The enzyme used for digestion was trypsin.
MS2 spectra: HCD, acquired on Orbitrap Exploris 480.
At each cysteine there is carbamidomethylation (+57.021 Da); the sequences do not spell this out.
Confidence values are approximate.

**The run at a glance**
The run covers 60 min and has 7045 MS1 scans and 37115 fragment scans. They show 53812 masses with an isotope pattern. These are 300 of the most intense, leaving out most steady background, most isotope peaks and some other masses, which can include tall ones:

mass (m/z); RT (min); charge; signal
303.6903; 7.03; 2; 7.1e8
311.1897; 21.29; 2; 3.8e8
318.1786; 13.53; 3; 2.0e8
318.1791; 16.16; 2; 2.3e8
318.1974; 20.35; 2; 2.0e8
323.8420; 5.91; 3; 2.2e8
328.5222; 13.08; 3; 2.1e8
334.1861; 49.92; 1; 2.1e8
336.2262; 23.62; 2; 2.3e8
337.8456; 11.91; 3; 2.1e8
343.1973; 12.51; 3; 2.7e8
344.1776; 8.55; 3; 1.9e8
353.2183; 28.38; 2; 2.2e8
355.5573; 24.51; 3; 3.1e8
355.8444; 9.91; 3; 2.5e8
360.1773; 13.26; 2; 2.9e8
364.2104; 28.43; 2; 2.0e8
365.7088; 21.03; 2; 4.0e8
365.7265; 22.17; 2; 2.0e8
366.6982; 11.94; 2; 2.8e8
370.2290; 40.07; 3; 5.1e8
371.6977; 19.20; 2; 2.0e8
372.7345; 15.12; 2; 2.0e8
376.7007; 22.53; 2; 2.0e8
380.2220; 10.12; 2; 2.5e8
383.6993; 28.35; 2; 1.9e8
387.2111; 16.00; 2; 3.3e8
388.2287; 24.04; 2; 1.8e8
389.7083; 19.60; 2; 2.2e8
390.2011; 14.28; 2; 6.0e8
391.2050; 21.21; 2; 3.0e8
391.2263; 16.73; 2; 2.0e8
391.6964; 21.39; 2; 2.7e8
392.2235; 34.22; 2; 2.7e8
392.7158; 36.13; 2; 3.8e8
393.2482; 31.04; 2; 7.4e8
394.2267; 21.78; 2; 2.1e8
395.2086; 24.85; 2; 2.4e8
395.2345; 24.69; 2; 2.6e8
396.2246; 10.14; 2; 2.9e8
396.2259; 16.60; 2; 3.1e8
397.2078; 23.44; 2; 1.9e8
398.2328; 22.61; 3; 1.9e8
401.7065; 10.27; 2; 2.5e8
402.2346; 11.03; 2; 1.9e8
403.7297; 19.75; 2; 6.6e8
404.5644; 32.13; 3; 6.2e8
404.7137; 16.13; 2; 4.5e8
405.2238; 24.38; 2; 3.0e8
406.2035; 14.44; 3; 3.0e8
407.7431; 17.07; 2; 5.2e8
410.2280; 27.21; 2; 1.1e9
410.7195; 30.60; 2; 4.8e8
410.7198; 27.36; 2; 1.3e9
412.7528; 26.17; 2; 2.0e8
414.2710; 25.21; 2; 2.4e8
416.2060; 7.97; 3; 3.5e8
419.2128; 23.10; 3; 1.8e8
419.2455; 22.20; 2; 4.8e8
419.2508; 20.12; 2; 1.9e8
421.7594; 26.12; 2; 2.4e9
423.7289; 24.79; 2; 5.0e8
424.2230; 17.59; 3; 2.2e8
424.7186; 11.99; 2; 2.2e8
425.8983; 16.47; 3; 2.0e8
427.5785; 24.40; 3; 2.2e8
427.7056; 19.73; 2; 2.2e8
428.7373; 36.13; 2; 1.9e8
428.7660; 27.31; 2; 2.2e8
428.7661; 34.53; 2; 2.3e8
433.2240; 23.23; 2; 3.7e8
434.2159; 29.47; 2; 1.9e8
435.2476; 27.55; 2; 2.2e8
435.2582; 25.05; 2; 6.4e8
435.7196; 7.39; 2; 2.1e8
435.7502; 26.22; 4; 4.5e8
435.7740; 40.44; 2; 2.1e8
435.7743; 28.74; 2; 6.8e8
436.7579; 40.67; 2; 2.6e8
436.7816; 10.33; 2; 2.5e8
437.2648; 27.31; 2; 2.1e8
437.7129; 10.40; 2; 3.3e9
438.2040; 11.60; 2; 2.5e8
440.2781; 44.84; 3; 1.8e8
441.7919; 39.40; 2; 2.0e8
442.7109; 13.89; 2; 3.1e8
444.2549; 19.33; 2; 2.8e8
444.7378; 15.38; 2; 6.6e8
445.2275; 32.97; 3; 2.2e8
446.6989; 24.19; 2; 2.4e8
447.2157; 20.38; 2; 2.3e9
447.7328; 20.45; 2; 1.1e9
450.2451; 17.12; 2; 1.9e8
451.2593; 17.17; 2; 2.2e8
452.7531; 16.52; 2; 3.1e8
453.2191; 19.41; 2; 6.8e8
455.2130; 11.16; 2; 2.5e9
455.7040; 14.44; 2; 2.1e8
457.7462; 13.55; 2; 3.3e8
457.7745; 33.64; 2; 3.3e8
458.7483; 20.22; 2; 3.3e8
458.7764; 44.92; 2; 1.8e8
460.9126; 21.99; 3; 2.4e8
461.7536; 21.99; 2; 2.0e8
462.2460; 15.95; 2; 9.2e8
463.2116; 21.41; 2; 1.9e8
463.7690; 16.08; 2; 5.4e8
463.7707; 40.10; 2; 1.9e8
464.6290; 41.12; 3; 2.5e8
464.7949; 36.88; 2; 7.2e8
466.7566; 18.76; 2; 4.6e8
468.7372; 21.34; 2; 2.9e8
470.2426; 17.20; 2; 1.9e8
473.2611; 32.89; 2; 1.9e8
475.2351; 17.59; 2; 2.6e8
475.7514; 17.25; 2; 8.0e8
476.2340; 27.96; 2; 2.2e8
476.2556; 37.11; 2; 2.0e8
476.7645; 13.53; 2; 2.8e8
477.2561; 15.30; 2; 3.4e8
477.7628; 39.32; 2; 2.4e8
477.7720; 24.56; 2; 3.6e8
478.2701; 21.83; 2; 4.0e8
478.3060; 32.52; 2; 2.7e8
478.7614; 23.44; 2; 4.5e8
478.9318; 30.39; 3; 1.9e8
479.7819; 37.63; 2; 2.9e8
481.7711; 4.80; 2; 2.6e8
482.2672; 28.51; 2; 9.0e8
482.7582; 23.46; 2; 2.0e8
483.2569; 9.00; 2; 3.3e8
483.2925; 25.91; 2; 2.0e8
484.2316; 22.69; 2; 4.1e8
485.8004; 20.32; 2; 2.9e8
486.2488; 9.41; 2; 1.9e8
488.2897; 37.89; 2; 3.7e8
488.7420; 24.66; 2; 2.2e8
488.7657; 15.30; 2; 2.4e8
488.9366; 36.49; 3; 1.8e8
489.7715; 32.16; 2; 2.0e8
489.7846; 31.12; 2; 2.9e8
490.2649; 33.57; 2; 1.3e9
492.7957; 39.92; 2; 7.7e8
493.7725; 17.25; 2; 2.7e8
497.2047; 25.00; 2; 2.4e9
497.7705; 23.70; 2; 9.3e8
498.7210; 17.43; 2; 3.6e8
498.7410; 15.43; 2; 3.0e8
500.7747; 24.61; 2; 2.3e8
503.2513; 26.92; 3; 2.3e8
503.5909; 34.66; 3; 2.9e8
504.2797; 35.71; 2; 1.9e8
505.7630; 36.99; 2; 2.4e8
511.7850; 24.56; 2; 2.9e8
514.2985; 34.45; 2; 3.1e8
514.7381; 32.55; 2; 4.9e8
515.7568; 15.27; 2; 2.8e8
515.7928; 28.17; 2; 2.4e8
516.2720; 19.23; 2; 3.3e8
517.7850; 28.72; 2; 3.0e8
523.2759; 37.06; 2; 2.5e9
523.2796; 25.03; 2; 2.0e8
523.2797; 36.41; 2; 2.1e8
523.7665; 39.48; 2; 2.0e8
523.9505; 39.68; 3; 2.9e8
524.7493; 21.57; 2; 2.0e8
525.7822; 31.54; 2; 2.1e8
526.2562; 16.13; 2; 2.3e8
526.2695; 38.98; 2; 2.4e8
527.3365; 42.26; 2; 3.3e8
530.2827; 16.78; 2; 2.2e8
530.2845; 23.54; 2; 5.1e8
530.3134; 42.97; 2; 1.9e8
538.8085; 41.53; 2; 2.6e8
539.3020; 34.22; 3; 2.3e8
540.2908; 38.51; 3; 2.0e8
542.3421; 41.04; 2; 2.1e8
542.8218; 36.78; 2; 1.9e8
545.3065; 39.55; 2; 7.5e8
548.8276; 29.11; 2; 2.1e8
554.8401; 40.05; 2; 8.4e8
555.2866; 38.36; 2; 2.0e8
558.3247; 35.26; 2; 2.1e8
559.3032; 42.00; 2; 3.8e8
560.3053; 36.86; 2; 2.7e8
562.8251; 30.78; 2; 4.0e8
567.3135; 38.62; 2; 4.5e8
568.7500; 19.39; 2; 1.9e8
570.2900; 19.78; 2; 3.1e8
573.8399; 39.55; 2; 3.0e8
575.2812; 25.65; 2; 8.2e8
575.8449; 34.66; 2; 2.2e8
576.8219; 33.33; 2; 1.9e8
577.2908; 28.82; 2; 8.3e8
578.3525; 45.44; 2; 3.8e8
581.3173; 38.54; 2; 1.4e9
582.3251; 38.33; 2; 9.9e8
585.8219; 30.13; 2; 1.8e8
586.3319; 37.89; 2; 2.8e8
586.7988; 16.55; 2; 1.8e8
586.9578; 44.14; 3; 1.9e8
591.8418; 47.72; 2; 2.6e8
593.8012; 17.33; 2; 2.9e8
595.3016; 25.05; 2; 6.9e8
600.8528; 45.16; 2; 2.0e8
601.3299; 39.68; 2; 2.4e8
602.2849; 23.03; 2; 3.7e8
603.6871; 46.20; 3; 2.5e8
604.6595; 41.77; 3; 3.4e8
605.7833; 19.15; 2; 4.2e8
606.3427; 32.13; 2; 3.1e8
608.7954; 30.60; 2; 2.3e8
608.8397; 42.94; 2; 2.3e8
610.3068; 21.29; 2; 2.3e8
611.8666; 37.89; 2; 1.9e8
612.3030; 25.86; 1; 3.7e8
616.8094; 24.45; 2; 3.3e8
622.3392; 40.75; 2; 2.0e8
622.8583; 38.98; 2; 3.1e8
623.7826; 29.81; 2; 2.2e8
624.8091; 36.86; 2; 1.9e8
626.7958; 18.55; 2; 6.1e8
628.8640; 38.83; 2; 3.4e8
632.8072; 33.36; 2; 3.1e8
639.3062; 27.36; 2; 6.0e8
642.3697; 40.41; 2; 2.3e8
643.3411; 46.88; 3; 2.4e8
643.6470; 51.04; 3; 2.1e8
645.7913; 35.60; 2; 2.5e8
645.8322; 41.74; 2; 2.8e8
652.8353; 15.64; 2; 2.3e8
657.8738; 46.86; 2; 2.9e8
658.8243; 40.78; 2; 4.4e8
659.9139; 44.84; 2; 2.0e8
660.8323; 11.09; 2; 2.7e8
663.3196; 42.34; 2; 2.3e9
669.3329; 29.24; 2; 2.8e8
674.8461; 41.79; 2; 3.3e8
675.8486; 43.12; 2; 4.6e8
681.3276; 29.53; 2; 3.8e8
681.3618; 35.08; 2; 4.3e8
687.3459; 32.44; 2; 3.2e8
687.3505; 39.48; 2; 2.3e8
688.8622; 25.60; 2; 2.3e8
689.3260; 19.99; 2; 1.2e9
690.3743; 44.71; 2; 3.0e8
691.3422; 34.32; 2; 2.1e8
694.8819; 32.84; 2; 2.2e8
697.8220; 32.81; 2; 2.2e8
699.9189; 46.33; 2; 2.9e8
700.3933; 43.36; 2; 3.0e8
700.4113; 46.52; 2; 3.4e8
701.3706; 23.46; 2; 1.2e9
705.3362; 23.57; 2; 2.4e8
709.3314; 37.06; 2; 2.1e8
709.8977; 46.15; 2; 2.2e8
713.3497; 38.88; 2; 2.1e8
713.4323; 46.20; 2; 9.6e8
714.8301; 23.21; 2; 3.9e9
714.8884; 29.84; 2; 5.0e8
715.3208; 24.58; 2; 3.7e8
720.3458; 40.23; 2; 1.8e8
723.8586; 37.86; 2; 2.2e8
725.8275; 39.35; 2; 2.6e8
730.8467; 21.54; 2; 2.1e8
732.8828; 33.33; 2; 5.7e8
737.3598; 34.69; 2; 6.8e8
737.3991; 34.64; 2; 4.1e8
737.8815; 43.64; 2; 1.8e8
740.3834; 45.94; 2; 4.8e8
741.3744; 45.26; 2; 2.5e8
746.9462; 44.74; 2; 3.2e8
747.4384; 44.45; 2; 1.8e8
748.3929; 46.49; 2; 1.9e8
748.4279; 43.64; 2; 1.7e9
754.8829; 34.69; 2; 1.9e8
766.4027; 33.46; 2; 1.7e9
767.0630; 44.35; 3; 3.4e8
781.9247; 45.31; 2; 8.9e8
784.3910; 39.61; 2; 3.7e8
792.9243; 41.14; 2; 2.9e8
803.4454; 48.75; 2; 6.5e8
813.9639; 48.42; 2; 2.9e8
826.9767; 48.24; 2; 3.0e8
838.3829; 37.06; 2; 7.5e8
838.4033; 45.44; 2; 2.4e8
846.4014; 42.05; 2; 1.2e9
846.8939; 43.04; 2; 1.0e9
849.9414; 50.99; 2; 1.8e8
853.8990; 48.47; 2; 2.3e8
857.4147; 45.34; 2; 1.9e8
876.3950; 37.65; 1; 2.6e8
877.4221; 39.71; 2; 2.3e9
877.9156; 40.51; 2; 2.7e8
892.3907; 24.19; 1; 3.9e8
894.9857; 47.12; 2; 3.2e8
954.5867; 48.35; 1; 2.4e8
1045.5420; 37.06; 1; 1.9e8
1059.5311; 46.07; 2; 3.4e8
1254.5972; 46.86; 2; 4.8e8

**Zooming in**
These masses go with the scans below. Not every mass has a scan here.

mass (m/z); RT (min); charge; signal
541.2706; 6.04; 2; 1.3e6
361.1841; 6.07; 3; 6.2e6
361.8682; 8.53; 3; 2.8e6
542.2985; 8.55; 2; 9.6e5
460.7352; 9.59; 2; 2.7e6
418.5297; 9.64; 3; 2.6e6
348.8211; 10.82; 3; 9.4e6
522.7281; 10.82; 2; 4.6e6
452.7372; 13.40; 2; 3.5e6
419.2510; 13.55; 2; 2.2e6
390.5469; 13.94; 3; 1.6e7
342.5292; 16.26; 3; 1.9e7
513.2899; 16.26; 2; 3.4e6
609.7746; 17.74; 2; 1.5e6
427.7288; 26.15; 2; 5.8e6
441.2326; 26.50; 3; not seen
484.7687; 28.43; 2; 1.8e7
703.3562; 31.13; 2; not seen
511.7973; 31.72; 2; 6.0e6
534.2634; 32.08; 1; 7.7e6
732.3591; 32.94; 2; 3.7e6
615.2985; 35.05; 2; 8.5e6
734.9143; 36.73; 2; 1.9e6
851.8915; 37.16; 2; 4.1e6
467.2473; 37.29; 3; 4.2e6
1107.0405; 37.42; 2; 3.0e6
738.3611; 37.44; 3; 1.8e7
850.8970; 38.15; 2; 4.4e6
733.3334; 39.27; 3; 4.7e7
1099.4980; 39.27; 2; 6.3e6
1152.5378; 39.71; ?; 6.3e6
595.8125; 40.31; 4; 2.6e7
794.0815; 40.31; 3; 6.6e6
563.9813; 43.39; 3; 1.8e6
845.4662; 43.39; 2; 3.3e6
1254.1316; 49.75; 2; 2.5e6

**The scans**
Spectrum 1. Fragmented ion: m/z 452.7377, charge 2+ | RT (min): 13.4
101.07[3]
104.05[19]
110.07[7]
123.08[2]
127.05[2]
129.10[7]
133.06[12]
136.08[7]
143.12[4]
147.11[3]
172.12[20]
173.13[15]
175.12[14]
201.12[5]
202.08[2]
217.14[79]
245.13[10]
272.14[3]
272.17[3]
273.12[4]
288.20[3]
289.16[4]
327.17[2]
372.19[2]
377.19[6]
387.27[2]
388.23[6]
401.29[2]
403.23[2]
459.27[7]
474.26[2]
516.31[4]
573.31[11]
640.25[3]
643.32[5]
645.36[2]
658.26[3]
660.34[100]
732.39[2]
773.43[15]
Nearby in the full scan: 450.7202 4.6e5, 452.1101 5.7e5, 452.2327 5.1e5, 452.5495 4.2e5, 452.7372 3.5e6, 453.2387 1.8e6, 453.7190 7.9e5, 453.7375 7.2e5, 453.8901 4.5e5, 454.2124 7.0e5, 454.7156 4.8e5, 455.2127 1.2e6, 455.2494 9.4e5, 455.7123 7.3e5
Candidate sequences:
#1 MISNAVNR [99%]
Marked peaks: 175.12 y1 | 289.16 y2 | 388.23 y3 | 459.27 y4 | 573.31 y5 | 660.34 y6 | 773.43 y7 | 245.13 b2 | 272.14 y2-NH3 | 643.32 y6-NH3 | 217.14 a2 | 173.13 internal IS-CO | 201.12 internal IS | 202.08 internal SN | 273.12 internal SNA | 372.19 internal SNAV | 104.05 immonium M

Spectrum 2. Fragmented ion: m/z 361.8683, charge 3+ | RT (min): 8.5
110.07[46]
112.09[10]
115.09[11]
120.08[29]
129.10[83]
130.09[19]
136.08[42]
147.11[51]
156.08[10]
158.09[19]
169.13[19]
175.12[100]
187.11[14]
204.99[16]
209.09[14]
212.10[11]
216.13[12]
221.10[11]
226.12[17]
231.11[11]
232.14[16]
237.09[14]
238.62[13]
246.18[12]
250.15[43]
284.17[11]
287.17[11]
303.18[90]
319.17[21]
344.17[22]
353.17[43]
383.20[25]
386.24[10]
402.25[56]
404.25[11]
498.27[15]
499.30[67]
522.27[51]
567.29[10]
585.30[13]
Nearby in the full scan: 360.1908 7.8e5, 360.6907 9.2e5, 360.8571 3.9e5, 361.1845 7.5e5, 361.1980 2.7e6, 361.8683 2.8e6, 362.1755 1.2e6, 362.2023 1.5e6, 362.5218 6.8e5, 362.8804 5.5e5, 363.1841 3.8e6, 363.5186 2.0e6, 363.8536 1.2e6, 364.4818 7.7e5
Candidate sequences:
#1 SKAPNSPVAGR [99%]
Marked peaks: 175.12 y1 | 232.14 y2 | 303.18 y3 | 402.25 y4 | 499.30 y5 | 250.15 y5++ | 216.13 b2 | 287.17 b3 | 498.27 b5 | 585.30 b6 | 158.09 y1-NH3 | 567.29 b6-H2O | 212.10 internal PN | 112.09 immonium R-NH3

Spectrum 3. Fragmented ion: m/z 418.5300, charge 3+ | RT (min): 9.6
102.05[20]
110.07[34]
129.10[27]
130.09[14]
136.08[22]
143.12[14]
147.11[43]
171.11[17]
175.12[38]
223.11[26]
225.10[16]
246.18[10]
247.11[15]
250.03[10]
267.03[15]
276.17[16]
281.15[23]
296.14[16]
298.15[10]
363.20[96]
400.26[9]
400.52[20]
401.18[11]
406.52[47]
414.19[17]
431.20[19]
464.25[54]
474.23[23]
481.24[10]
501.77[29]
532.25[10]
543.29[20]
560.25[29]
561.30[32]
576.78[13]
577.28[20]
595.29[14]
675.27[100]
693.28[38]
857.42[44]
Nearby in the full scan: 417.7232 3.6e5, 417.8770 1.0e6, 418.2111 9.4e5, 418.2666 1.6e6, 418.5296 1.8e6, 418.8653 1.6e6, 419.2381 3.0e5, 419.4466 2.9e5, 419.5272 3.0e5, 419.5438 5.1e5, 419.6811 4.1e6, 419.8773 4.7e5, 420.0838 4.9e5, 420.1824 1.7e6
Candidate sequences:
#1 EYREDPTSTR [99%]
Marked peaks: 175.12 y1 | 276.17 y2 | 363.20 y3 | 464.25 y4 | 561.30 y5 | 281.15 y5++ | 481.24 y8++ | 693.28 b5 | 543.29 y5-H2O | 431.20 b3-H2O | 560.25 b4-H2O | 675.27 b5-H2O | 102.05 a1 | 401.18 internal RED | 136.08 immonium Y

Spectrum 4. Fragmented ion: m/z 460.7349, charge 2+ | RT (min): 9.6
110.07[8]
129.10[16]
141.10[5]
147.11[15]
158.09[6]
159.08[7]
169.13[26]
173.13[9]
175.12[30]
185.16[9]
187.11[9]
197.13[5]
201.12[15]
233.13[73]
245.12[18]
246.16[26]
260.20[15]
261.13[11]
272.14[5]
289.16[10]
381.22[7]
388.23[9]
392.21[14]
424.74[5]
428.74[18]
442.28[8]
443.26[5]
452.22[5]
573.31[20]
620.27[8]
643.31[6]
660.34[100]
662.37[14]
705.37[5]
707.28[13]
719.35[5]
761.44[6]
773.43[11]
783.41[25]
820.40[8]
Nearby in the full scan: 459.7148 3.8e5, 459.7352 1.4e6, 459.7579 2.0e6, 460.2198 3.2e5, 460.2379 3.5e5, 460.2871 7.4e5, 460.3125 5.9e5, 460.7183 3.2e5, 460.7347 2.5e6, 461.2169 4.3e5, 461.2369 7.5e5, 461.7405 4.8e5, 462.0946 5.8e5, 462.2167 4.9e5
Relative to scan 1, the neutral mass is about 15.99 Da heavier. Shared peaks include that scan's y1, y2, y3, y5, y6 and y7. Moved by the same mass: scan 1's b2 to 261.13.
Candidate sequences:
#1 M[Oxidation]ISNAVNR [99%]
Marked peaks: 175.12 y1 | 289.16 y2 | 388.23 y3 | 573.31 y5 | 660.34 y6 | 773.43 y7 | 261.13 b2 | 158.09 y1-NH3 | 272.14 y2-NH3 | 643.31 y6-NH3 | 197.13 b2-CH4SO | 233.13 a2 | 428.74 prec-CH4SO++ | 452.22 prec-NH3++ | 173.13 internal IS-CO | 201.12 internal IS

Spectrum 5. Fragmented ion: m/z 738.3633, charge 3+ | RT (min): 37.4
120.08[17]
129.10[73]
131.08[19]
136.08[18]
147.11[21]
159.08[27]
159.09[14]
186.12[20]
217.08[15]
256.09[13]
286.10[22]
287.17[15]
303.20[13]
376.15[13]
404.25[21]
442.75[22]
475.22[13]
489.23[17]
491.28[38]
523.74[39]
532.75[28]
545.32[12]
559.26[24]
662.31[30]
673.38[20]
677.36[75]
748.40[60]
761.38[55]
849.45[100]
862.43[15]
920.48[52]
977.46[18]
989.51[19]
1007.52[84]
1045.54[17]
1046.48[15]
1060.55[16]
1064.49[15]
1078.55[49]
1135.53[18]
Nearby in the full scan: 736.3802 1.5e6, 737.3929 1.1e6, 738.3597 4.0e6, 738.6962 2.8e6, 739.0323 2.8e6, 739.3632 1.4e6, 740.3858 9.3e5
Candidate sequences:
#1 TGKPDYVTDSAASATAWSTGVK [99%]
Marked peaks: 147.11 y1 | 303.20 y3 | 404.25 y4 | 491.28 y5 | 677.36 y6 | 748.40 y7 | 849.45 y8 | 920.48 y9 | 1007.52 y10 | 1078.55 y11 | 159.08 b2 | 287.17 b3 | 662.31 b6 | 761.38 b7 | 862.43 b8 | 977.46 b9 | 489.23 b9++ | 1064.49 b10 | 532.75 b10++ | 1135.53 b11 | 129.10 y1-H2O | 989.51 y10-H2O | 1060.55 y11-H2O | 1046.48 b10-H2O | 523.74 b10-H2O++ | 559.26 b11-H2O++ | 131.08 a2 | 186.12 internal GK | 217.08 internal TD | 376.15 internal PDY | 475.22 internal PDYV | 136.08 immonium Y | 159.09 immonium W

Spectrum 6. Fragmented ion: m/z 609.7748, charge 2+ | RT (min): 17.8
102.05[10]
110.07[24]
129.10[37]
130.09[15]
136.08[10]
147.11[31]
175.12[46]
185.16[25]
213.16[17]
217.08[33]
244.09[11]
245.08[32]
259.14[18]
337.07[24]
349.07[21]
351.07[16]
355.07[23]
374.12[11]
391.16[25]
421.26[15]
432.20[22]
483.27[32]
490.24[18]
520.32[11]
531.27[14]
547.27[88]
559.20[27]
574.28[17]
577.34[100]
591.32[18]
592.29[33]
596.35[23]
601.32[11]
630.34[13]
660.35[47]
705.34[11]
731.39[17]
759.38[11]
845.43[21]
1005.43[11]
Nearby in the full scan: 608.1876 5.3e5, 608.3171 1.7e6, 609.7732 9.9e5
Candidate sequences:
#1 DEENALGPM[Oxidation]AR [99%]
Marked peaks: 175.12 y1 | 490.24 y4 | 547.27 y5 | 660.35 y6 | 731.39 y7 | 845.43 y8 | 245.08 b2 | 374.12 b3 | 559.20 b5 | 483.27 y5-CH4SO | 596.35 y6-CH4SO | 217.08 a2 | 102.05 immonium E

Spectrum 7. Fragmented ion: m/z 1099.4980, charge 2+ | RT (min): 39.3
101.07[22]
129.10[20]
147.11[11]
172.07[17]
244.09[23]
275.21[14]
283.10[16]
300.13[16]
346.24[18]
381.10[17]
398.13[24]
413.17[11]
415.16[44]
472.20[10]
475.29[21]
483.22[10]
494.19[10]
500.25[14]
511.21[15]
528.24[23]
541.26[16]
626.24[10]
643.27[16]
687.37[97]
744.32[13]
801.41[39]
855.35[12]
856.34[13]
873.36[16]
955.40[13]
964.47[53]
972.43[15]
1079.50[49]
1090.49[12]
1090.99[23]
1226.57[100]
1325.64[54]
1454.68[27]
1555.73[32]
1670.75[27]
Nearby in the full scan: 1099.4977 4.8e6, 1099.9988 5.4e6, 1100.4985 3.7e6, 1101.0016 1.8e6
Candidate sequences:
#1 GNQDLDTEVFDYNPDEAKK [99%]
Marked peaks: 147.11 y1 | 275.21 y2 | 346.24 y3 | 475.29 y4 | 687.37 y6 | 801.41 y7 | 964.47 y8 | 1079.50 y9 | 1226.57 y10 | 1325.64 y11 | 1454.68 y12 | 1555.73 y13 | 1670.75 y14 | 172.07 b2 | 300.13 b3 | 415.16 b4 | 528.24 b5 | 643.27 b6 | 744.32 b7 | 873.36 b8 | 972.43 b9 | 129.10 y1-H2O | 283.10 b3-NH3 | 398.13 b4-NH3 | 511.21 b5-NH3 | 626.24 b6-NH3 | 855.35 b8-H2O | 856.34 b8-NH3 | 955.40 b9-NH3 | 500.25 a5 | 1090.49 prec-H2O++ | 1090.99 prec-NH3++ | 244.09 internal QD | 413.17 internal PDEA | 472.20 internal QDLD | 541.26 internal PDEAK | 101.07 immonium Q

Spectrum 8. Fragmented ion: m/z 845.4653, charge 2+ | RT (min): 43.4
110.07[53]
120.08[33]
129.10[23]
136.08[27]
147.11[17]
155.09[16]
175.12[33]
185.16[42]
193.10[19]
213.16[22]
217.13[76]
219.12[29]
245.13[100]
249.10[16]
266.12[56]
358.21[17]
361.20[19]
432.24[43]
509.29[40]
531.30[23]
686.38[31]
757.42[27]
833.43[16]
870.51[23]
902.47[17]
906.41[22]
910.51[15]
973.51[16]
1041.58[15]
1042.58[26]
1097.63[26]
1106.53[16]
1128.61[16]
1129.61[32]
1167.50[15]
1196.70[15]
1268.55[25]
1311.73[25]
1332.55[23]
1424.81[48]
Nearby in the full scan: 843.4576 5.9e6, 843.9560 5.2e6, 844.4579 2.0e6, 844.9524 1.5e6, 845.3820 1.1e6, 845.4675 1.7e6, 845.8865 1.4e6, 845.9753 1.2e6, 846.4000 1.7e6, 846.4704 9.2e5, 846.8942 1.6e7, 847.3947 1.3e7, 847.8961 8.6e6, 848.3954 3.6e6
Candidate sequences:
#1 HQIDVNLLAPAELTR [99%]
Marked peaks: 175.12 y1 | 686.38 y6 | 757.42 y7 | 870.51 y8 | 1097.63 y10 | 1196.70 y11 | 1311.73 y12 | 1424.81 y13 | 266.12 b2 | 249.10 b2-NH3 | 361.20 b3-H2O | 110.07 immonium H
Looks chimeric with: IVSDGNGM[Oxidation]NAWVAWR (2+, m/z 846.40): 213.16 b2 | 432.24 y3 | 531.30 y4 | 902.47 y7 | 1106.53 y9

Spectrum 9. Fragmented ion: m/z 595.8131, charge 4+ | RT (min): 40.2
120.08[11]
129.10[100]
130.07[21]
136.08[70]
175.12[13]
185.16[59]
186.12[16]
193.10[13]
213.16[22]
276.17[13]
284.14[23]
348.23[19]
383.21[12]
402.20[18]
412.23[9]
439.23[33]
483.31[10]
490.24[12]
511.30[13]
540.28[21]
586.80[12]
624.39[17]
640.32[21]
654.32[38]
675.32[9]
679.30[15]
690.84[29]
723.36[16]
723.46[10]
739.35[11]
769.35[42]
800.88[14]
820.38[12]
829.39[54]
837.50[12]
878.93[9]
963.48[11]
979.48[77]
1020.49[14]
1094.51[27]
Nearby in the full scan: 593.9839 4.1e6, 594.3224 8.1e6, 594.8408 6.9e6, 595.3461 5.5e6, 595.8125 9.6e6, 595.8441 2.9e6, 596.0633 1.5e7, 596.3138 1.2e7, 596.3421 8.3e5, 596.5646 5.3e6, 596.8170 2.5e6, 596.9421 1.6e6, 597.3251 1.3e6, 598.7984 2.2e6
Candidate sequences:
#1 LVKPWVGGYTGKDPLDNTYTR [99%]
Marked peaks: 175.12 y1 | 276.17 y2 | 439.23 y3 | 540.28 y4 | 654.32 y5 | 769.35 y6 | 979.48 y8 | 490.24 y8++ | 1094.51 y9 | 640.32 y11++ | 690.84 y12++ | 800.88 y14++ | 829.39 y15++ | 878.93 y16++ | 1020.49 y18++ | 723.36 y19+++ | 213.16 b2 | 624.39 b5 | 723.46 b6 | 837.50 b8 | 820.38 y15-H2O++ | 185.16 a2 | 186.12 internal GK | 284.14 internal PW | 383.21 internal PWV | 402.20 internal TGKD | 412.23 internal KPW | 511.30 internal VKPW | 136.08 immonium Y

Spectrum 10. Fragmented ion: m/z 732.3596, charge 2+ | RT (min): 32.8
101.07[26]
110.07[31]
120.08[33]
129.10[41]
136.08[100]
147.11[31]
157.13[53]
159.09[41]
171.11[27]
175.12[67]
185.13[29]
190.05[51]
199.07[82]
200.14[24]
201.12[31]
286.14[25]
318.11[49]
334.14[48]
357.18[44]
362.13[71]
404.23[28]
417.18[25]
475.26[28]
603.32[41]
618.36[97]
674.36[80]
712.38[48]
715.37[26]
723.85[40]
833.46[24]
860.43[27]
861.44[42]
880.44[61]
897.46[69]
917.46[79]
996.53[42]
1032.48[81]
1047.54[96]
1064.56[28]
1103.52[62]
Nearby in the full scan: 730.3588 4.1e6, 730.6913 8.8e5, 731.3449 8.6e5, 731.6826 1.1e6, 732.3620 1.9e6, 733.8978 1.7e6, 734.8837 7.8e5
Candidate sequences:
#1 [Acetyl]-M[Oxidation]QVSVETTQGLGR [90%]
Marked peaks: 175.12 y1 | 861.44 y8 | 1047.54 y10 | 190.05 b1 | 318.11 b2 | 417.18 b3 | 715.37 y7-NH3 | 723.85 prec-NH3++ | 101.07 immonium Q

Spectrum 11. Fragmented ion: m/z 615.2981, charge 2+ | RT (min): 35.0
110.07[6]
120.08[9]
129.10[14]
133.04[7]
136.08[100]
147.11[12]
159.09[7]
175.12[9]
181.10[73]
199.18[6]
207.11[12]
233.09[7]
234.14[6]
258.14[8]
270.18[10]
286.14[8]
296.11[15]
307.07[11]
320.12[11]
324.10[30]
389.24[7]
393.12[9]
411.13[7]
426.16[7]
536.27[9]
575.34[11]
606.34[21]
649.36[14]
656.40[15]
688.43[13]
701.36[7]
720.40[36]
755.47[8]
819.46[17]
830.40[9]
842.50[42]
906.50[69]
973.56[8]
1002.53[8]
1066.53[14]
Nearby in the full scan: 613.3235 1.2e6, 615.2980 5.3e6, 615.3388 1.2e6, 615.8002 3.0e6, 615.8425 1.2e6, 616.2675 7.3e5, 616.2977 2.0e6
Candidate sequences:
#1 YCSVALM[Oxidation]LEK [99%]
Marked peaks: 147.11 y1 | 389.24 y3 | 536.27 y4 | 649.36 y5 | 720.40 y6 | 819.46 y7 | 906.50 y8 | 1066.53 y9 | 324.10 b2 | 411.13 b3 | 129.10 y1-H2O | 258.14 y2-H2O | 656.40 y6-CH4SO | 755.47 y7-CH4SO | 842.50 y8-CH4SO | 1002.53 y9-CH4SO | 393.12 b3-H2O | 296.11 a2 | 133.04 immonium C(cam) | 136.08 immonium Y

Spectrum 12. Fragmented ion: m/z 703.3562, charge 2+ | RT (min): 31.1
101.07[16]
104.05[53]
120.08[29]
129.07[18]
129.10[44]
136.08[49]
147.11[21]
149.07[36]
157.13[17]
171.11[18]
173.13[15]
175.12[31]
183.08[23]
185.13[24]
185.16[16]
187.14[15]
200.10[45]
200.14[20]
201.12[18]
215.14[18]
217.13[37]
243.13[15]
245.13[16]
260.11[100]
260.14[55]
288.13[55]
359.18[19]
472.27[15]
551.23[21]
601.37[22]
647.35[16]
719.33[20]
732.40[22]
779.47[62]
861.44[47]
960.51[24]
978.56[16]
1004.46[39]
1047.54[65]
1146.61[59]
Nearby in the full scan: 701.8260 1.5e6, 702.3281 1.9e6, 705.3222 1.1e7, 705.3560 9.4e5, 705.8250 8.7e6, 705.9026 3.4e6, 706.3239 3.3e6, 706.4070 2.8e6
Relative to scan 10, the neutral mass is about 58.01 Da lighter. The peaks in common include scan 10's y1, y8 and y10. Shifted by that mass: that scan's b2 to 260.11, b3 to 359.18.
Candidate sequences:
#1 MQVSVETTQGLGR [99%]
Marked peaks: 175.12 y1 | 732.40 y7 | 861.44 y8 | 960.51 y9 | 1047.54 y10 | 1146.61 y11 | 260.11 b2 | 359.18 b3 | 101.07 immonium Q | 104.05 immonium M

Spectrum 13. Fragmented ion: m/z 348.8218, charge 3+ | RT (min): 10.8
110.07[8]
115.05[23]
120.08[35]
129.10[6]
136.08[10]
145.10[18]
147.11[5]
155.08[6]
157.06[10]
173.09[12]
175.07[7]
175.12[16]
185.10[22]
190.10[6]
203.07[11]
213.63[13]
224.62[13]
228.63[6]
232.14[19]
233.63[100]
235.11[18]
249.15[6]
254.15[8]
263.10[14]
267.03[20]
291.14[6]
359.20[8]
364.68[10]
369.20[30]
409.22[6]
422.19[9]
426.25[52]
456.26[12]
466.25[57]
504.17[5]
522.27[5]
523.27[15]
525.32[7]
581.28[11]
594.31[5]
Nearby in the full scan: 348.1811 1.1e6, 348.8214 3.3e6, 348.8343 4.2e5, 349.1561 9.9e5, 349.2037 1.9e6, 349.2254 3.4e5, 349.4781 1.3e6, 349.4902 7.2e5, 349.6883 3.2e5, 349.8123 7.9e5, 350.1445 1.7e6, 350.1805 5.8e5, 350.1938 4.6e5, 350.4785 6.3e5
Candidate sequences:
#1 GGSDFDPHGR [99%]
Marked peaks: 175.12 y1 | 232.14 y2 | 369.20 y3 | 185.10 y3++ | 466.25 y4 | 233.63 y4++ | 581.28 y5 | 291.14 y5++ | 364.68 y6++ | 422.19 y7++ | 115.05 b2 | 175.07 internal SD-CO | 203.07 internal SD | 235.11 internal DF-CO | 263.10 internal DF | 110.07 immonium H | 120.08 immonium F

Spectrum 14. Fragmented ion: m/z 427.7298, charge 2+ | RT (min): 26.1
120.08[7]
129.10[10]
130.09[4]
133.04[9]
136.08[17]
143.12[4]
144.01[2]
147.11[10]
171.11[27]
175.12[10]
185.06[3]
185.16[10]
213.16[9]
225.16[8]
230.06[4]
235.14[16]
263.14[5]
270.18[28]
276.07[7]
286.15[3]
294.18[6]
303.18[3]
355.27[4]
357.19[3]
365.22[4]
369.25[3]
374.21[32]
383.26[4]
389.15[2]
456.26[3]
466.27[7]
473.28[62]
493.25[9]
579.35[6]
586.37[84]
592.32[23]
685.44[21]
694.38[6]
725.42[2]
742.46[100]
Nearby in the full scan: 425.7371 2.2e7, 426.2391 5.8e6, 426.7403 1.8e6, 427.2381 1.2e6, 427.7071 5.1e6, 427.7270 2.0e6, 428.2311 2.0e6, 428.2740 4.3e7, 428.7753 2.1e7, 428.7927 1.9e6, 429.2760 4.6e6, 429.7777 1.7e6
Candidate sequences:
#1 YVVGGGFR [50%]
Marked peaks: 175.12 y1 | 493.25 y5 | 592.32 y6 | 263.14 b2 | 235.14 a2 | 120.08 immonium F | 136.08 immonium Y
Looks chimeric with: CDLTAFK (2+, m/z 427.71): 147.11 y1 | 276.07 b2 | 294.18 y2 | 365.22 y3 | 389.15 b3 | 466.27 y4 | 579.35 y5 | 694.38 y6

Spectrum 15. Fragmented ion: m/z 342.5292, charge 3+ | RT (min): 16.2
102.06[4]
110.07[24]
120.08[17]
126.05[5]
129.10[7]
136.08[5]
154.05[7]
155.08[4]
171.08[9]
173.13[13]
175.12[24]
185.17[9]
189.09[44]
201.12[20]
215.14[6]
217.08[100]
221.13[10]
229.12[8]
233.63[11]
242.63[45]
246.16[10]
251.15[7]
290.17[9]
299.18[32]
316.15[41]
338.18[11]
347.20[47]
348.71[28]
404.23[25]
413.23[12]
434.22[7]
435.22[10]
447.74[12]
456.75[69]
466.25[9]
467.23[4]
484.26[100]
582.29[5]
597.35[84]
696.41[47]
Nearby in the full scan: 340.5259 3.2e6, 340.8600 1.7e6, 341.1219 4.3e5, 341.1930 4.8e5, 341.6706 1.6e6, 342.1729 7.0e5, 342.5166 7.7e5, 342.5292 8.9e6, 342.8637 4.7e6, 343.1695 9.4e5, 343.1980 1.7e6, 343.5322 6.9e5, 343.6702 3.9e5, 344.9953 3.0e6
Candidate sequences:
#1 ISEVLHTAR [99%]
Marked peaks: 175.12 y1 | 246.16 y2 | 347.20 y3 | 484.26 y4 | 242.63 y4++ | 597.35 y5 | 299.18 y5++ | 696.41 y6 | 348.71 y6++ | 413.23 y7++ | 456.75 y8++ | 201.12 b2 | 466.25 y4-H2O | 467.23 y4-NH3 | 233.63 y4-H2O++ | 290.17 y5-H2O++ | 404.23 y7-H2O++ | 447.74 y8-H2O++ | 173.13 a2 | 189.09 internal SE-CO | 217.08 internal SE | 229.12 internal EV | 251.15 internal LH | 316.15 internal SEV | 102.06 immonium E | 110.07 immonium H

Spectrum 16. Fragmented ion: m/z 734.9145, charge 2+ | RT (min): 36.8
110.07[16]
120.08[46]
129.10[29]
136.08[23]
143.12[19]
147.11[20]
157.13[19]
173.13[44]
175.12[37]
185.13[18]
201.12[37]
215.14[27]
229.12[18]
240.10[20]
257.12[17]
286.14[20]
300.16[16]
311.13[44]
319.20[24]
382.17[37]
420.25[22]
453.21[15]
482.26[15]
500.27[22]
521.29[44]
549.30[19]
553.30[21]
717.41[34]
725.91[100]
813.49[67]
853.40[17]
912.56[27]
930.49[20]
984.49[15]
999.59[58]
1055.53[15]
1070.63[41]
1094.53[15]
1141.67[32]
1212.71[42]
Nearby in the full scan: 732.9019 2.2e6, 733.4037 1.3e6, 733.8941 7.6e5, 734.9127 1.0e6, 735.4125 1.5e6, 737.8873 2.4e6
Candidate sequences:
#1 QQAAASVGQGLLVAR [99%]
Marked peaks: 175.12 y1 | 813.49 y8 | 912.56 y9 | 999.59 y10 | 1070.63 y11 | 1141.67 y12 | 1212.71 y13 | 257.12 b2 | 240.10 b2-NH3 | 311.13 b3-NH3 | 382.17 b4-NH3 | 453.21 b5-NH3 | 725.91 prec-H2O++

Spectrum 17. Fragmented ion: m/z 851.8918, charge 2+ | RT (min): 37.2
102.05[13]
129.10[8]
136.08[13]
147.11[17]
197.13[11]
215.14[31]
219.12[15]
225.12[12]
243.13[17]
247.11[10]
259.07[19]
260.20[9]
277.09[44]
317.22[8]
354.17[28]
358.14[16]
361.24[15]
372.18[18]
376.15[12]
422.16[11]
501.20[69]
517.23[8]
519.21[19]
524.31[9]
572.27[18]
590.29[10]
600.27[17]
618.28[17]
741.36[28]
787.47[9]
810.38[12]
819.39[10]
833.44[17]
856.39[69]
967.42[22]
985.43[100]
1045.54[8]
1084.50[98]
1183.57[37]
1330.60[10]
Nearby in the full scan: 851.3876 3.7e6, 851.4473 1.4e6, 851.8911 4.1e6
Candidate sequences:
#1 ELEM[Oxidation]VVEN[Deamidated]GCYTLK with an M+1 precursor [90%]
Marked peaks: 147.11 y1 | 260.20 y2 | 361.24 y3 | 524.31 y4 | 741.36 y6 | 856.39 y7 | 985.43 y8 | 1084.50 y9 | 1183.57 y10 | 1330.60 y11 | 243.13 b2 | 372.18 b3 | 519.21 b4 | 618.28 b5 | 129.10 y1-H2O | 967.42 y8-H2O | 225.12 b2-H2O | 354.17 b3-H2O | 501.20 b4-H2O | 600.27 b5-H2O | 102.05 a1 | 215.14 a2 | 590.29 a5 | 819.39 prec-CH4SO++ | 219.12 internal M[Oxidation]V-CO | 247.11 internal M[Oxidation]V | 259.07 internal EM[Oxidation]-H2O | 277.09 internal EM[Oxidation] | 358.14 internal EM[Oxidation]V-H2O | 376.15 internal EM[Oxidation]V | 136.08 immonium Y

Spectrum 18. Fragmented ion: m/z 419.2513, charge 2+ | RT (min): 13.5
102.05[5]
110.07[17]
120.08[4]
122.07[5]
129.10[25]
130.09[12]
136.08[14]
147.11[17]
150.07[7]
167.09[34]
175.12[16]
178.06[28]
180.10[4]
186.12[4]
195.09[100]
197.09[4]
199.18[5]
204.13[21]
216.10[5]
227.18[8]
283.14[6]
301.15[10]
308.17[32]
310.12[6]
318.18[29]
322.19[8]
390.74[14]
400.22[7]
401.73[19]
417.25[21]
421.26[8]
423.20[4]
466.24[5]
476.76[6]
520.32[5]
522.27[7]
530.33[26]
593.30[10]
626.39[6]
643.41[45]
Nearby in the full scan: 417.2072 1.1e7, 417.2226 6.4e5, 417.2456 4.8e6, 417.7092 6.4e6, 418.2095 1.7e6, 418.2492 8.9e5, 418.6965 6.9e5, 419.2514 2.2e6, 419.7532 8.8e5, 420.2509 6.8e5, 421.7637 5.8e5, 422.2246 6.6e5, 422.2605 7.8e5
Candidate sequences:
#1 GHLIVNGK [99%]
Marked peaks: 147.11 y1 | 204.13 y2 | 318.18 y3 | 417.25 y4 | 530.33 y5 | 643.41 y6 | 390.74 y7++ | 195.09 b2 | 308.17 b3 | 421.26 b4 | 520.32 b5 | 129.10 y1-H2O | 130.09 y1-NH3 | 186.12 y2-H2O | 301.15 y3-NH3 | 400.22 y4-NH3 | 626.39 y6-NH3 | 167.09 a2 | 199.18 internal LI-CO | 227.18 internal LI | 110.07 immonium H

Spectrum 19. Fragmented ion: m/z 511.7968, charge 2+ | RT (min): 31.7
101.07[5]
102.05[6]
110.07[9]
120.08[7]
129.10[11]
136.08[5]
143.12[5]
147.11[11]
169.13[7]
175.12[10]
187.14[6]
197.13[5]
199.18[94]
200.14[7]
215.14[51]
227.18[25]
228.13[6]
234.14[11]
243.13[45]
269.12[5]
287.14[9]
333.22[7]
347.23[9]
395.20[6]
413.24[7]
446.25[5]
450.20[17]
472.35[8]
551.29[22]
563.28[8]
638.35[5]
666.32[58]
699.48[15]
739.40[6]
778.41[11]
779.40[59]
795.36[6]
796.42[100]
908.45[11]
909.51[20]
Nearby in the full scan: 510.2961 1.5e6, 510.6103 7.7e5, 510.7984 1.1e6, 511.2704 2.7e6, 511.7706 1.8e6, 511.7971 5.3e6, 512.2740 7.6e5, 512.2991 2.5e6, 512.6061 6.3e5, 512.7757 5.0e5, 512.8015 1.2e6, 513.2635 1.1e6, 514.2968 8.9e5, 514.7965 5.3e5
Candidate sequences:
#1 LLGTQYISK [99%]
Marked peaks: 147.11 y1 | 234.14 y2 | 347.23 y3 | 638.35 y5 | 739.40 y6 | 796.42 y7 | 909.51 y8 | 227.18 b2 | 129.10 y1-H2O | 778.41 y7-H2O | 446.25 y8-H2O++ | 199.18 a2 | 269.12 internal GTQ-H2O | 287.14 internal GTQ | 450.20 internal GTQY | 101.07 immonium Q | 136.08 immonium Y

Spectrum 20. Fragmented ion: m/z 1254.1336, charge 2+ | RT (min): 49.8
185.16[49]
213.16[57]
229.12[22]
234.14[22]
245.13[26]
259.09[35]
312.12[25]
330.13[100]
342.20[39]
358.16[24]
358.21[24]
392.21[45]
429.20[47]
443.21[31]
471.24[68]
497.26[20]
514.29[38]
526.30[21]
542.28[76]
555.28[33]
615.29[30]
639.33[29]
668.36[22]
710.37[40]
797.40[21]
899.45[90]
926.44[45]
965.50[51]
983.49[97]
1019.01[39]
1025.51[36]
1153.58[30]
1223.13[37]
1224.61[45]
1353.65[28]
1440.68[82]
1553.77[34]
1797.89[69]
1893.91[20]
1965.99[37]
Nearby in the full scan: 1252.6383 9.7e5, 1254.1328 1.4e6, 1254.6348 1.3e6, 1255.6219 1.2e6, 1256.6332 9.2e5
Candidate sequences:
#1 LVEEAPAPFLSEAQVEQ[Deamidated]LYSASK [99%]
Marked peaks: 234.14 y2 | 392.21 y4 | 555.28 y5 | 668.36 y6 | 797.40 y7 | 926.44 y8 | 1025.51 y9 | 1153.58 y10 | 1224.61 y11 | 1353.65 y12 | 1440.68 y13 | 1553.77 y14 | 1797.89 y16 | 899.45 y16++ | 1965.99 y18 | 983.49 y18++ | 1019.01 y19++ | 213.16 b2 | 342.20 b3 | 471.24 b4 | 542.28 b5 | 639.33 b6 | 710.37 b7 | 185.16 a2 | 514.29 a5 | 229.12 internal VE | 245.13 internal PF | 259.09 internal EE | 312.12 internal EEA-H2O | 330.13 internal EEA | 358.16 internal VEE | 358.21 internal PFL | 429.20 internal VEEA | 526.30 internal PAPFL

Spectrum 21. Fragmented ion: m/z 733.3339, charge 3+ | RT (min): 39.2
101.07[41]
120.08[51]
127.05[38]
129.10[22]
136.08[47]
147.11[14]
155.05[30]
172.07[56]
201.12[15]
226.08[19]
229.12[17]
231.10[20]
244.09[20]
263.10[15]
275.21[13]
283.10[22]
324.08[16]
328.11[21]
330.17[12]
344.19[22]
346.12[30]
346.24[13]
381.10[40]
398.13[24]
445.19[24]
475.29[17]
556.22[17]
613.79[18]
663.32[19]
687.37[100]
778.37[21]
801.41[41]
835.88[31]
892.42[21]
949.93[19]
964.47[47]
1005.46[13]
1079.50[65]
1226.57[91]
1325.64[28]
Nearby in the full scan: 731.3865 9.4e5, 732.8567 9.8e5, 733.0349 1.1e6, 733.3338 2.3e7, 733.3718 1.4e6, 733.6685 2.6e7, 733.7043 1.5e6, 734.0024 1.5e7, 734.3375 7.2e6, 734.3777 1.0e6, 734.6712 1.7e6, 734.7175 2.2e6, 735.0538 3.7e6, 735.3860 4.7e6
Same neutral mass as scan 7, in a different charge state and at about the same time. Shared peaks include that scan's y3, y4, y6, y7, y8, y9, y10 and y11.
Candidate sequences:
#1 GNQDLDTEVFDYNPDEAKK [99%]
Marked peaks: 147.11 y1 | 275.21 y2 | 346.24 y3 | 475.29 y4 | 687.37 y6 | 344.19 y6++ | 801.41 y7 | 964.47 y8 | 1079.50 y9 | 1226.57 y10 | 613.79 y10++ | 1325.64 y11 | 663.32 y11++ | 778.37 y13++ | 835.88 y14++ | 892.42 y15++ | 949.93 y16++ | 172.07 b2 | 129.10 y1-H2O | 1005.46 y17-NH3++ | 155.05 b2-NH3 | 283.10 b3-NH3 | 398.13 b4-NH3 | 201.12 internal DL-CO | 229.12 internal DL | 231.10 internal TE | 244.09 internal QD | 263.10 internal FD | 328.11 internal DTE-H2O | 330.17 internal LDT | 346.12 internal DTE | 445.19 internal DLDT | 101.07 immonium Q | 120.08 immonium F | 136.08 immonium Y

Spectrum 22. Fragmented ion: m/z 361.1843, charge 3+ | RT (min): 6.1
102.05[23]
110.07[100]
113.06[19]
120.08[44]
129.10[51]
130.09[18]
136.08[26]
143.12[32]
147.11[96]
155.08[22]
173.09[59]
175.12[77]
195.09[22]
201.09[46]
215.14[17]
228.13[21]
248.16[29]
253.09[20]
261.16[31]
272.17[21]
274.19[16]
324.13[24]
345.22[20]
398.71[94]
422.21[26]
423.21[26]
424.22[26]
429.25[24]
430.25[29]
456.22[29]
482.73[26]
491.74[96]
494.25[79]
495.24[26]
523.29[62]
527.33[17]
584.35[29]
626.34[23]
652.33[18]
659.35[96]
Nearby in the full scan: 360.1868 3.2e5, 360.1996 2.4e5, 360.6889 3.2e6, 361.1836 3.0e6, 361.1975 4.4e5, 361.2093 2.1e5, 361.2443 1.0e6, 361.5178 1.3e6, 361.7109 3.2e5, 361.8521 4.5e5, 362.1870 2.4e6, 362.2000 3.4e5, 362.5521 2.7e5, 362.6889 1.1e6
Candidate sequences:
#1 VADHGEQAVR [99%]
Marked peaks: 175.12 y1 | 274.19 y2 | 345.22 y3 | 659.35 y6 | 398.71 y7++ | 456.22 y8++ | 491.74 y9++ | 482.73 y9-H2O++ | 143.12 a2 | 324.13 internal ADH | 102.05 immonium E | 110.07 immonium H

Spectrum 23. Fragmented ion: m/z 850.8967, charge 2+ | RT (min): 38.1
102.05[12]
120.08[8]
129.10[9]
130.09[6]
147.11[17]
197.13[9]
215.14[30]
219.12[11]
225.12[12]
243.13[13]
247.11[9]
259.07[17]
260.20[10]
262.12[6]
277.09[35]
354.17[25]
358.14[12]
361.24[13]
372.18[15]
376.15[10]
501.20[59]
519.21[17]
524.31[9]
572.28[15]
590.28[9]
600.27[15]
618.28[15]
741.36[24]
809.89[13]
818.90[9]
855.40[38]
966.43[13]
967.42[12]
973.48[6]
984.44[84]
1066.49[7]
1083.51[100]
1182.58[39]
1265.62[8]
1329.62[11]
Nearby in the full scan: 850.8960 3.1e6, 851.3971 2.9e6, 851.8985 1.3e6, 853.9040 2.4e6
Candidate sequences:
#1 ELEM[Oxidation]VVENGCYTLK [99%]
Marked peaks: 147.11 y1 | 260.20 y2 | 361.24 y3 | 524.31 y4 | 741.36 y6 | 855.40 y7 | 984.44 y8 | 1083.51 y9 | 1182.58 y10 | 1329.62 y11 | 243.13 b2 | 372.18 b3 | 519.21 b4 | 618.28 b5 | 129.10 y1-H2O | 130.09 y1-NH3 | 966.43 y8-H2O | 967.42 y8-NH3 | 1066.49 y9-NH3 | 1265.62 y11-CH4SO | 225.12 b2-H2O | 354.17 b3-H2O | 501.20 b4-H2O | 600.27 b5-H2O | 102.05 a1 | 215.14 a2 | 590.28 a5 | 818.90 prec-CH4SO++ | 219.12 internal M[Oxidation]V-CO | 247.11 internal M[Oxidation]V | 259.07 internal EM[Oxidation]-H2O | 277.09 internal EM[Oxidation] | 358.14 internal EM[Oxidation]V-H2O | 376.15 internal EM[Oxidation]V

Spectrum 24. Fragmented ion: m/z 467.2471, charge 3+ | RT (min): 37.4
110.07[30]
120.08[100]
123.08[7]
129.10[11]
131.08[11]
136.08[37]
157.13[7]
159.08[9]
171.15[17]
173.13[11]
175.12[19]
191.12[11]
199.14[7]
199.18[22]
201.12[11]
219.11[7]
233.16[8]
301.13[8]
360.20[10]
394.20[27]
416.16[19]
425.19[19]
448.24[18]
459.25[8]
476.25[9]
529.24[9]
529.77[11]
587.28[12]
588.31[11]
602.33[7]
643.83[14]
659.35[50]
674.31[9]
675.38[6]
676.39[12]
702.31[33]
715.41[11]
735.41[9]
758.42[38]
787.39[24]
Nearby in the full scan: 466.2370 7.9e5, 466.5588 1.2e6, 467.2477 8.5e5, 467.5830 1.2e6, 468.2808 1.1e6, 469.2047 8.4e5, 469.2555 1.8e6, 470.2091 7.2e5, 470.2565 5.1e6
Candidate sequences:
#1 ILDYHVALDNAR [99%]
Marked peaks: 175.12 y1 | 360.20 y3 | 588.31 y5 | 659.35 y6 | 758.42 y7 | 448.24 y8++ | 529.77 y9++ | 587.28 y10++ | 643.83 y11++ | 199.18 a2 | 416.16 internal DYH | 529.24 internal LDYH | 110.07 immonium H | 136.08 immonium Y

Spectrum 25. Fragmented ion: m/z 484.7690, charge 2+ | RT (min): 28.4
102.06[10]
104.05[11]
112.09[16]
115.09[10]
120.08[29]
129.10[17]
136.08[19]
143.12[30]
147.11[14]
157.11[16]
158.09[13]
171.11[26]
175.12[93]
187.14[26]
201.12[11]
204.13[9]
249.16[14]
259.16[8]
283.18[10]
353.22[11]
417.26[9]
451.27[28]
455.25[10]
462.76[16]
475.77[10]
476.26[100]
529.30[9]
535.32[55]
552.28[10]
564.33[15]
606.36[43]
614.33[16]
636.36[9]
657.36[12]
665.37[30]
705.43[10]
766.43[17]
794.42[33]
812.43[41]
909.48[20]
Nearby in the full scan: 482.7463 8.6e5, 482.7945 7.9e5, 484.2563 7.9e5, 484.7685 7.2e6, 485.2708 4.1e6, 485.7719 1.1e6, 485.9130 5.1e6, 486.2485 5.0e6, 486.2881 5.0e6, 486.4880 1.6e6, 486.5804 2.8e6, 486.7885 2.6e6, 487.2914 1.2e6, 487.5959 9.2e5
Candidate sequences:
#1 RFIFTER [99%]
Marked peaks: 175.12 y1 | 552.28 y4 | 812.43 y6 | 417.26 b3 | 564.33 b4 | 794.42 b6 | 157.11 y1-H2O | 158.09 y1-NH3 | 766.43 a6 | 475.77 prec-H2O++ | 476.26 prec-NH3++ | 102.06 immonium E | 112.09 immonium R-NH3 | 120.08 immonium F

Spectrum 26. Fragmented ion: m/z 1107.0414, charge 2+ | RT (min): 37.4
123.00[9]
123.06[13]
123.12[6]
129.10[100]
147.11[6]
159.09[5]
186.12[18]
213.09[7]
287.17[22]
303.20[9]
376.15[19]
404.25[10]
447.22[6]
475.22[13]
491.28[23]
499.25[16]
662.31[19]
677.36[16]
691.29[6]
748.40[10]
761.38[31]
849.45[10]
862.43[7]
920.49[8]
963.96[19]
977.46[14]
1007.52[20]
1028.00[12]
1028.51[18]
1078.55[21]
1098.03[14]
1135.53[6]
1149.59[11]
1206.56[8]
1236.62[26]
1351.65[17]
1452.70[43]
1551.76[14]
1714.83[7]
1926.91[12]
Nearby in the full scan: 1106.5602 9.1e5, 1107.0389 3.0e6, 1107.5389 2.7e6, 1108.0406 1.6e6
The same neutral mass as scan 5, at another charge and at about the same time. The peaks in common include scan 5's y4, y5, y6, y7, y8, y9, y10 and y11.
Candidate sequences:
#1 TGKPDYVTDSAASATAWSTGVK [99%]
Marked peaks: 147.11 y1 | 303.20 y3 | 404.25 y4 | 491.28 y5 | 677.36 y6 | 748.40 y7 | 849.45 y8 | 920.49 y9 | 1007.52 y10 | 1078.55 y11 | 1149.59 y12 | 1236.62 y13 | 1351.65 y14 | 1452.70 y15 | 1551.76 y16 | 1714.83 y17 | 1926.91 y19 | 963.96 y19++ | 1028.00 y20++ | 287.17 b3 | 499.25 b5 | 662.31 b6 | 761.38 b7 | 862.43 b8 | 977.46 b9 | 1135.53 b11 | 1206.56 b12 | 129.10 y1-H2O | 1098.03 prec-H2O++ | 186.12 internal GK | 213.09 internal PD | 376.15 internal PDY | 475.22 internal PDYV | 691.29 internal PDYVTD | 159.09 immonium W | 1028.51 y20++ 13C

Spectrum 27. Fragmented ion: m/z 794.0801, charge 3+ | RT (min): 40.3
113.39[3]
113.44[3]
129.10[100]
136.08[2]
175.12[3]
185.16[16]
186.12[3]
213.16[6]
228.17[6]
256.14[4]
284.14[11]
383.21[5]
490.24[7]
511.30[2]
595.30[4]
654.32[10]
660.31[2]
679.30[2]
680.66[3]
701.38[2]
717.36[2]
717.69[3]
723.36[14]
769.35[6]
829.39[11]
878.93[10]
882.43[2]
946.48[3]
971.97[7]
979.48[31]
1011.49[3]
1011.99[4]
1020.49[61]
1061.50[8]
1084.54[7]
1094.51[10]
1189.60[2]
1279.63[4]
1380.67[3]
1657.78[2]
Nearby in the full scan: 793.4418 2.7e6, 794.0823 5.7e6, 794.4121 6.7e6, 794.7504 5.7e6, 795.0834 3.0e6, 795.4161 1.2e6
The same neutral mass as scan 9, at another charge and at about the same time. The peaks in common include that scan's y6, y8, y8++, y9, y15++, y16++, y18++ and y19+++.
Candidate sequences:
#1 LVKPWVGGYTGKDPLDNTYTR [99%]
Marked peaks: 175.12 y1 | 654.32 y5 | 769.35 y6 | 882.43 y7 | 979.48 y8 | 490.24 y8++ | 1094.51 y9 | 1279.63 y11 | 1380.67 y12 | 1657.78 y15 | 829.39 y15++ | 878.93 y16++ | 971.97 y17++ | 1020.49 y18++ | 680.66 y18+++ | 1084.54 y19++ | 723.36 y19+++ | 213.16 b2 | 701.38 b13++ | 1011.49 y18-H2O++ | 1011.99 y18-NH3++ | 185.16 a2 | 186.12 internal GK | 228.17 internal VK | 256.14 internal PW-CO | 284.14 internal PW | 383.21 internal PWV | 511.30 internal VKPW | 660.31 internal PWVGGY | 136.08 immonium Y

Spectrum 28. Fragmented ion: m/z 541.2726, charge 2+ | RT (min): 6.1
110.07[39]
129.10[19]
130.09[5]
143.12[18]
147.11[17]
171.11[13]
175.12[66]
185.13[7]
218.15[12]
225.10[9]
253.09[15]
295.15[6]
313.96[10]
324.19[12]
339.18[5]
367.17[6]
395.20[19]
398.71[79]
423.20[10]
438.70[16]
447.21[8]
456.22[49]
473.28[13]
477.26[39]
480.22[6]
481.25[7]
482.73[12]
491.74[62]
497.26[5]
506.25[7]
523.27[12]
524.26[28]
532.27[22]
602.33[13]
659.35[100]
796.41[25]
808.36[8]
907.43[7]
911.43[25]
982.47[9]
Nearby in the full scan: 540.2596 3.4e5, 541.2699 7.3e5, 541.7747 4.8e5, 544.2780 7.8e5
Same neutral mass as scan 22, in a different charge state and at about the same time. Shared peaks include that scan's y1, y6, y7++, y8++ and y9++.
Candidate sequences:
#1 VADHGEQAVR [99%]
Marked peaks: 175.12 y1 | 473.28 y4 | 602.33 y5 | 659.35 y6 | 796.41 y7 | 398.71 y7++ | 911.43 y8 | 456.22 y8++ | 982.47 y9 | 491.74 y9++ | 171.11 b2 | 423.20 b4 | 480.22 b5 | 808.36 b8 | 907.43 b9 | 447.21 y8-H2O++ | 482.73 y9-H2O++ | 143.12 a2 | 395.20 a4 | 532.27 prec-H2O++ | 225.10 internal DH-CO | 253.09 internal DH | 110.07 immonium H

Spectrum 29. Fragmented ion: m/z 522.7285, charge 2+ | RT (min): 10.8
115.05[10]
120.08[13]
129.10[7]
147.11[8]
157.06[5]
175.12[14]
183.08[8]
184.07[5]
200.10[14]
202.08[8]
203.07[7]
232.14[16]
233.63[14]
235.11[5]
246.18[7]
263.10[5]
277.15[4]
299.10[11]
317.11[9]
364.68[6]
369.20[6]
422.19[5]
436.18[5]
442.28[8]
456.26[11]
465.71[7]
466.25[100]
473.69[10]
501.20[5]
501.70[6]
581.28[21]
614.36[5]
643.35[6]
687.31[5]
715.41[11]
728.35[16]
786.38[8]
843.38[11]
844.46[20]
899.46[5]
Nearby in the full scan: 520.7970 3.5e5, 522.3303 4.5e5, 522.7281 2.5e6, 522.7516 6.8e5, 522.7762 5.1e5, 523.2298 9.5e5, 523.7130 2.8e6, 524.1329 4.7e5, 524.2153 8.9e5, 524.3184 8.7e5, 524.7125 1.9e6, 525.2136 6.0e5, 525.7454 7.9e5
Same neutral mass as scan 13, in a different charge state and at about the same time. The peaks in common include that scan's b2, y1, y2, y3, y4, y5, y6++ and y7++.
Candidate sequences:
#1 GGSDFDPHGR [99%]
Marked peaks: 175.12 y1 | 232.14 y2 | 369.20 y3 | 466.25 y4 | 581.28 y5 | 728.35 y6 | 364.68 y6++ | 843.38 y7 | 422.19 y7++ | 465.71 y8++ | 115.05 b2 | 202.08 b3 | 317.11 b4 | 184.07 b3-H2O | 299.10 b4-H2O | 203.07 internal SD | 235.11 internal DF-CO | 263.10 internal DF | 120.08 immonium F

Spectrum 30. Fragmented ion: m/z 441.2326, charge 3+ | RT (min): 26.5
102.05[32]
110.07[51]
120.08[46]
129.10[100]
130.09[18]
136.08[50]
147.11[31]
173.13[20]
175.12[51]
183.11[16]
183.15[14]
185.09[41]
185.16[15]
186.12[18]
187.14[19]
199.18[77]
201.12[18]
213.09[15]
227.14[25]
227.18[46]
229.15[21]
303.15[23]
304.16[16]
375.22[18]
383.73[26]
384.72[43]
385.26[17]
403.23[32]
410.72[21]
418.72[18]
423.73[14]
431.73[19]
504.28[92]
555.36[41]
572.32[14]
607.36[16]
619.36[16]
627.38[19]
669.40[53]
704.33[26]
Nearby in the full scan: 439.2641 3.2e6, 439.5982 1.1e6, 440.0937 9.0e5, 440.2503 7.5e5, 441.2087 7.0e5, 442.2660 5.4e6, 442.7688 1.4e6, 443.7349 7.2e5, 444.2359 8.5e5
Candidate sequences:
#1 GKLEM[Oxidation]ELTVER with an M+1 precursor [99%]
Marked peaks: 175.12 y1 | 304.16 y2 | 403.23 y3 | 504.28 y4 | 186.12 b2 | 704.33 b6 | 102.05 immonium E

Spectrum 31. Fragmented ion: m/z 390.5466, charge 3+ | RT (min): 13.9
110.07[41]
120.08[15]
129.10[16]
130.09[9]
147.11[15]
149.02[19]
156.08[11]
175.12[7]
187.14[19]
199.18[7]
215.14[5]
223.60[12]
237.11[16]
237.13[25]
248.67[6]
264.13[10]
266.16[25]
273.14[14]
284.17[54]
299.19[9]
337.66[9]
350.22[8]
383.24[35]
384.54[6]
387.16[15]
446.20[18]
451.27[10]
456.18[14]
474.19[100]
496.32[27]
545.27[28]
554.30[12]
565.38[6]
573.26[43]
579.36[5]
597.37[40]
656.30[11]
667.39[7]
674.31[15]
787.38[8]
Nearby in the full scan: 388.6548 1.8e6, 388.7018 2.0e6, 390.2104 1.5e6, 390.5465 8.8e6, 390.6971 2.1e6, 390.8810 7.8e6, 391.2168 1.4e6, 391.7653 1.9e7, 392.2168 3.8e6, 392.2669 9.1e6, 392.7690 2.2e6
Candidate sequences:
#1 DRDSVTLVHK [99%]
Marked peaks: 147.11 y1 | 284.17 y2 | 383.24 y3 | 496.32 y4 | 248.67 y4++ | 597.37 y5 | 299.19 y5++ | 387.16 b3 | 474.19 b4 | 573.26 b5 | 674.31 b6 | 337.66 b6++ | 129.10 y1-H2O | 130.09 y1-NH3 | 266.16 y2-H2O | 579.36 y5-H2O | 456.18 b4-H2O | 656.30 b6-H2O | 446.20 a4 | 545.27 a5 | 384.54 prec-H2O+++ | 187.14 internal TL-CO | 215.14 internal TL | 237.13 internal VH | 350.22 internal LVH | 451.27 internal TLVH | 110.07 immonium H

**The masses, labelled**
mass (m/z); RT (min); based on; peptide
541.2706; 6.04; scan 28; VADHGEQAVR
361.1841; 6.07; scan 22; VADHGEQAVR
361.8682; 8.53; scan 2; SKAPNSPVAGR
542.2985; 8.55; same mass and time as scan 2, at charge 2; SKAPNSPVAGR
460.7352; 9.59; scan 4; M[Oxidation]ISNAVNR
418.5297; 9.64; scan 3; EYREDPTSTR
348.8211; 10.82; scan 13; GGSDFDPHGR
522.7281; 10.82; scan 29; GGSDFDPHGR
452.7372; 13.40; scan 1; MISNAVNR
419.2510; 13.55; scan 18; GHLIVNGK
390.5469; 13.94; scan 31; DRDSVTLVHK
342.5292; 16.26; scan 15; ISEVLHTAR
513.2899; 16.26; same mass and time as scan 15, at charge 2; ISEVLHTAR
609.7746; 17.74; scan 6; DEENALGPM[Oxidation]AR
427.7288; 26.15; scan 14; YVVGGGFR (only a guess)
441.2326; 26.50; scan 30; GKLEM[Oxidation]ELTVER with an M+1 precursor
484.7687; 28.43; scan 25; RFIFTER
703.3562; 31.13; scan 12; MQVSVETTQGLGR
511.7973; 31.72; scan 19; LLGTQYISK
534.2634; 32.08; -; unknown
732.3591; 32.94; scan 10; [Acetyl]-M[Oxidation]QVSVETTQGLGR
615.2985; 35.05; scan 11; YCSVALM[Oxidation]LEK
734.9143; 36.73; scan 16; QQAAASVGQGLLVAR
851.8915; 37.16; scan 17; ELEM[Oxidation]VVEN[Deamidated]GCYTLK with an M+1 precursor
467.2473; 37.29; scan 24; ILDYHVALDNAR
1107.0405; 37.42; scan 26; TGKPDYVTDSAASATAWSTGVK
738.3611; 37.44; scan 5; TGKPDYVTDSAASATAWSTGVK
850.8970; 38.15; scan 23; ELEM[Oxidation]VVENGCYTLK
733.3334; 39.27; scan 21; GNQDLDTEVFDYNPDEAKK
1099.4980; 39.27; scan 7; GNQDLDTEVFDYNPDEAKK
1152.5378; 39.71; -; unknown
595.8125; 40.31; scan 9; LVKPWVGGYTGKDPLDNTYTR
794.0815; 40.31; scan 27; LVKPWVGGYTGKDPLDNTYTR
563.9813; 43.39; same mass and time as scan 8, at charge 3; HQIDVNLLAPAELTR
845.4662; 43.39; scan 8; HQIDVNLLAPAELTR
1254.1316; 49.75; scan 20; LVEEAPAPFLSEAQVEQ[Deamidated]LYSASK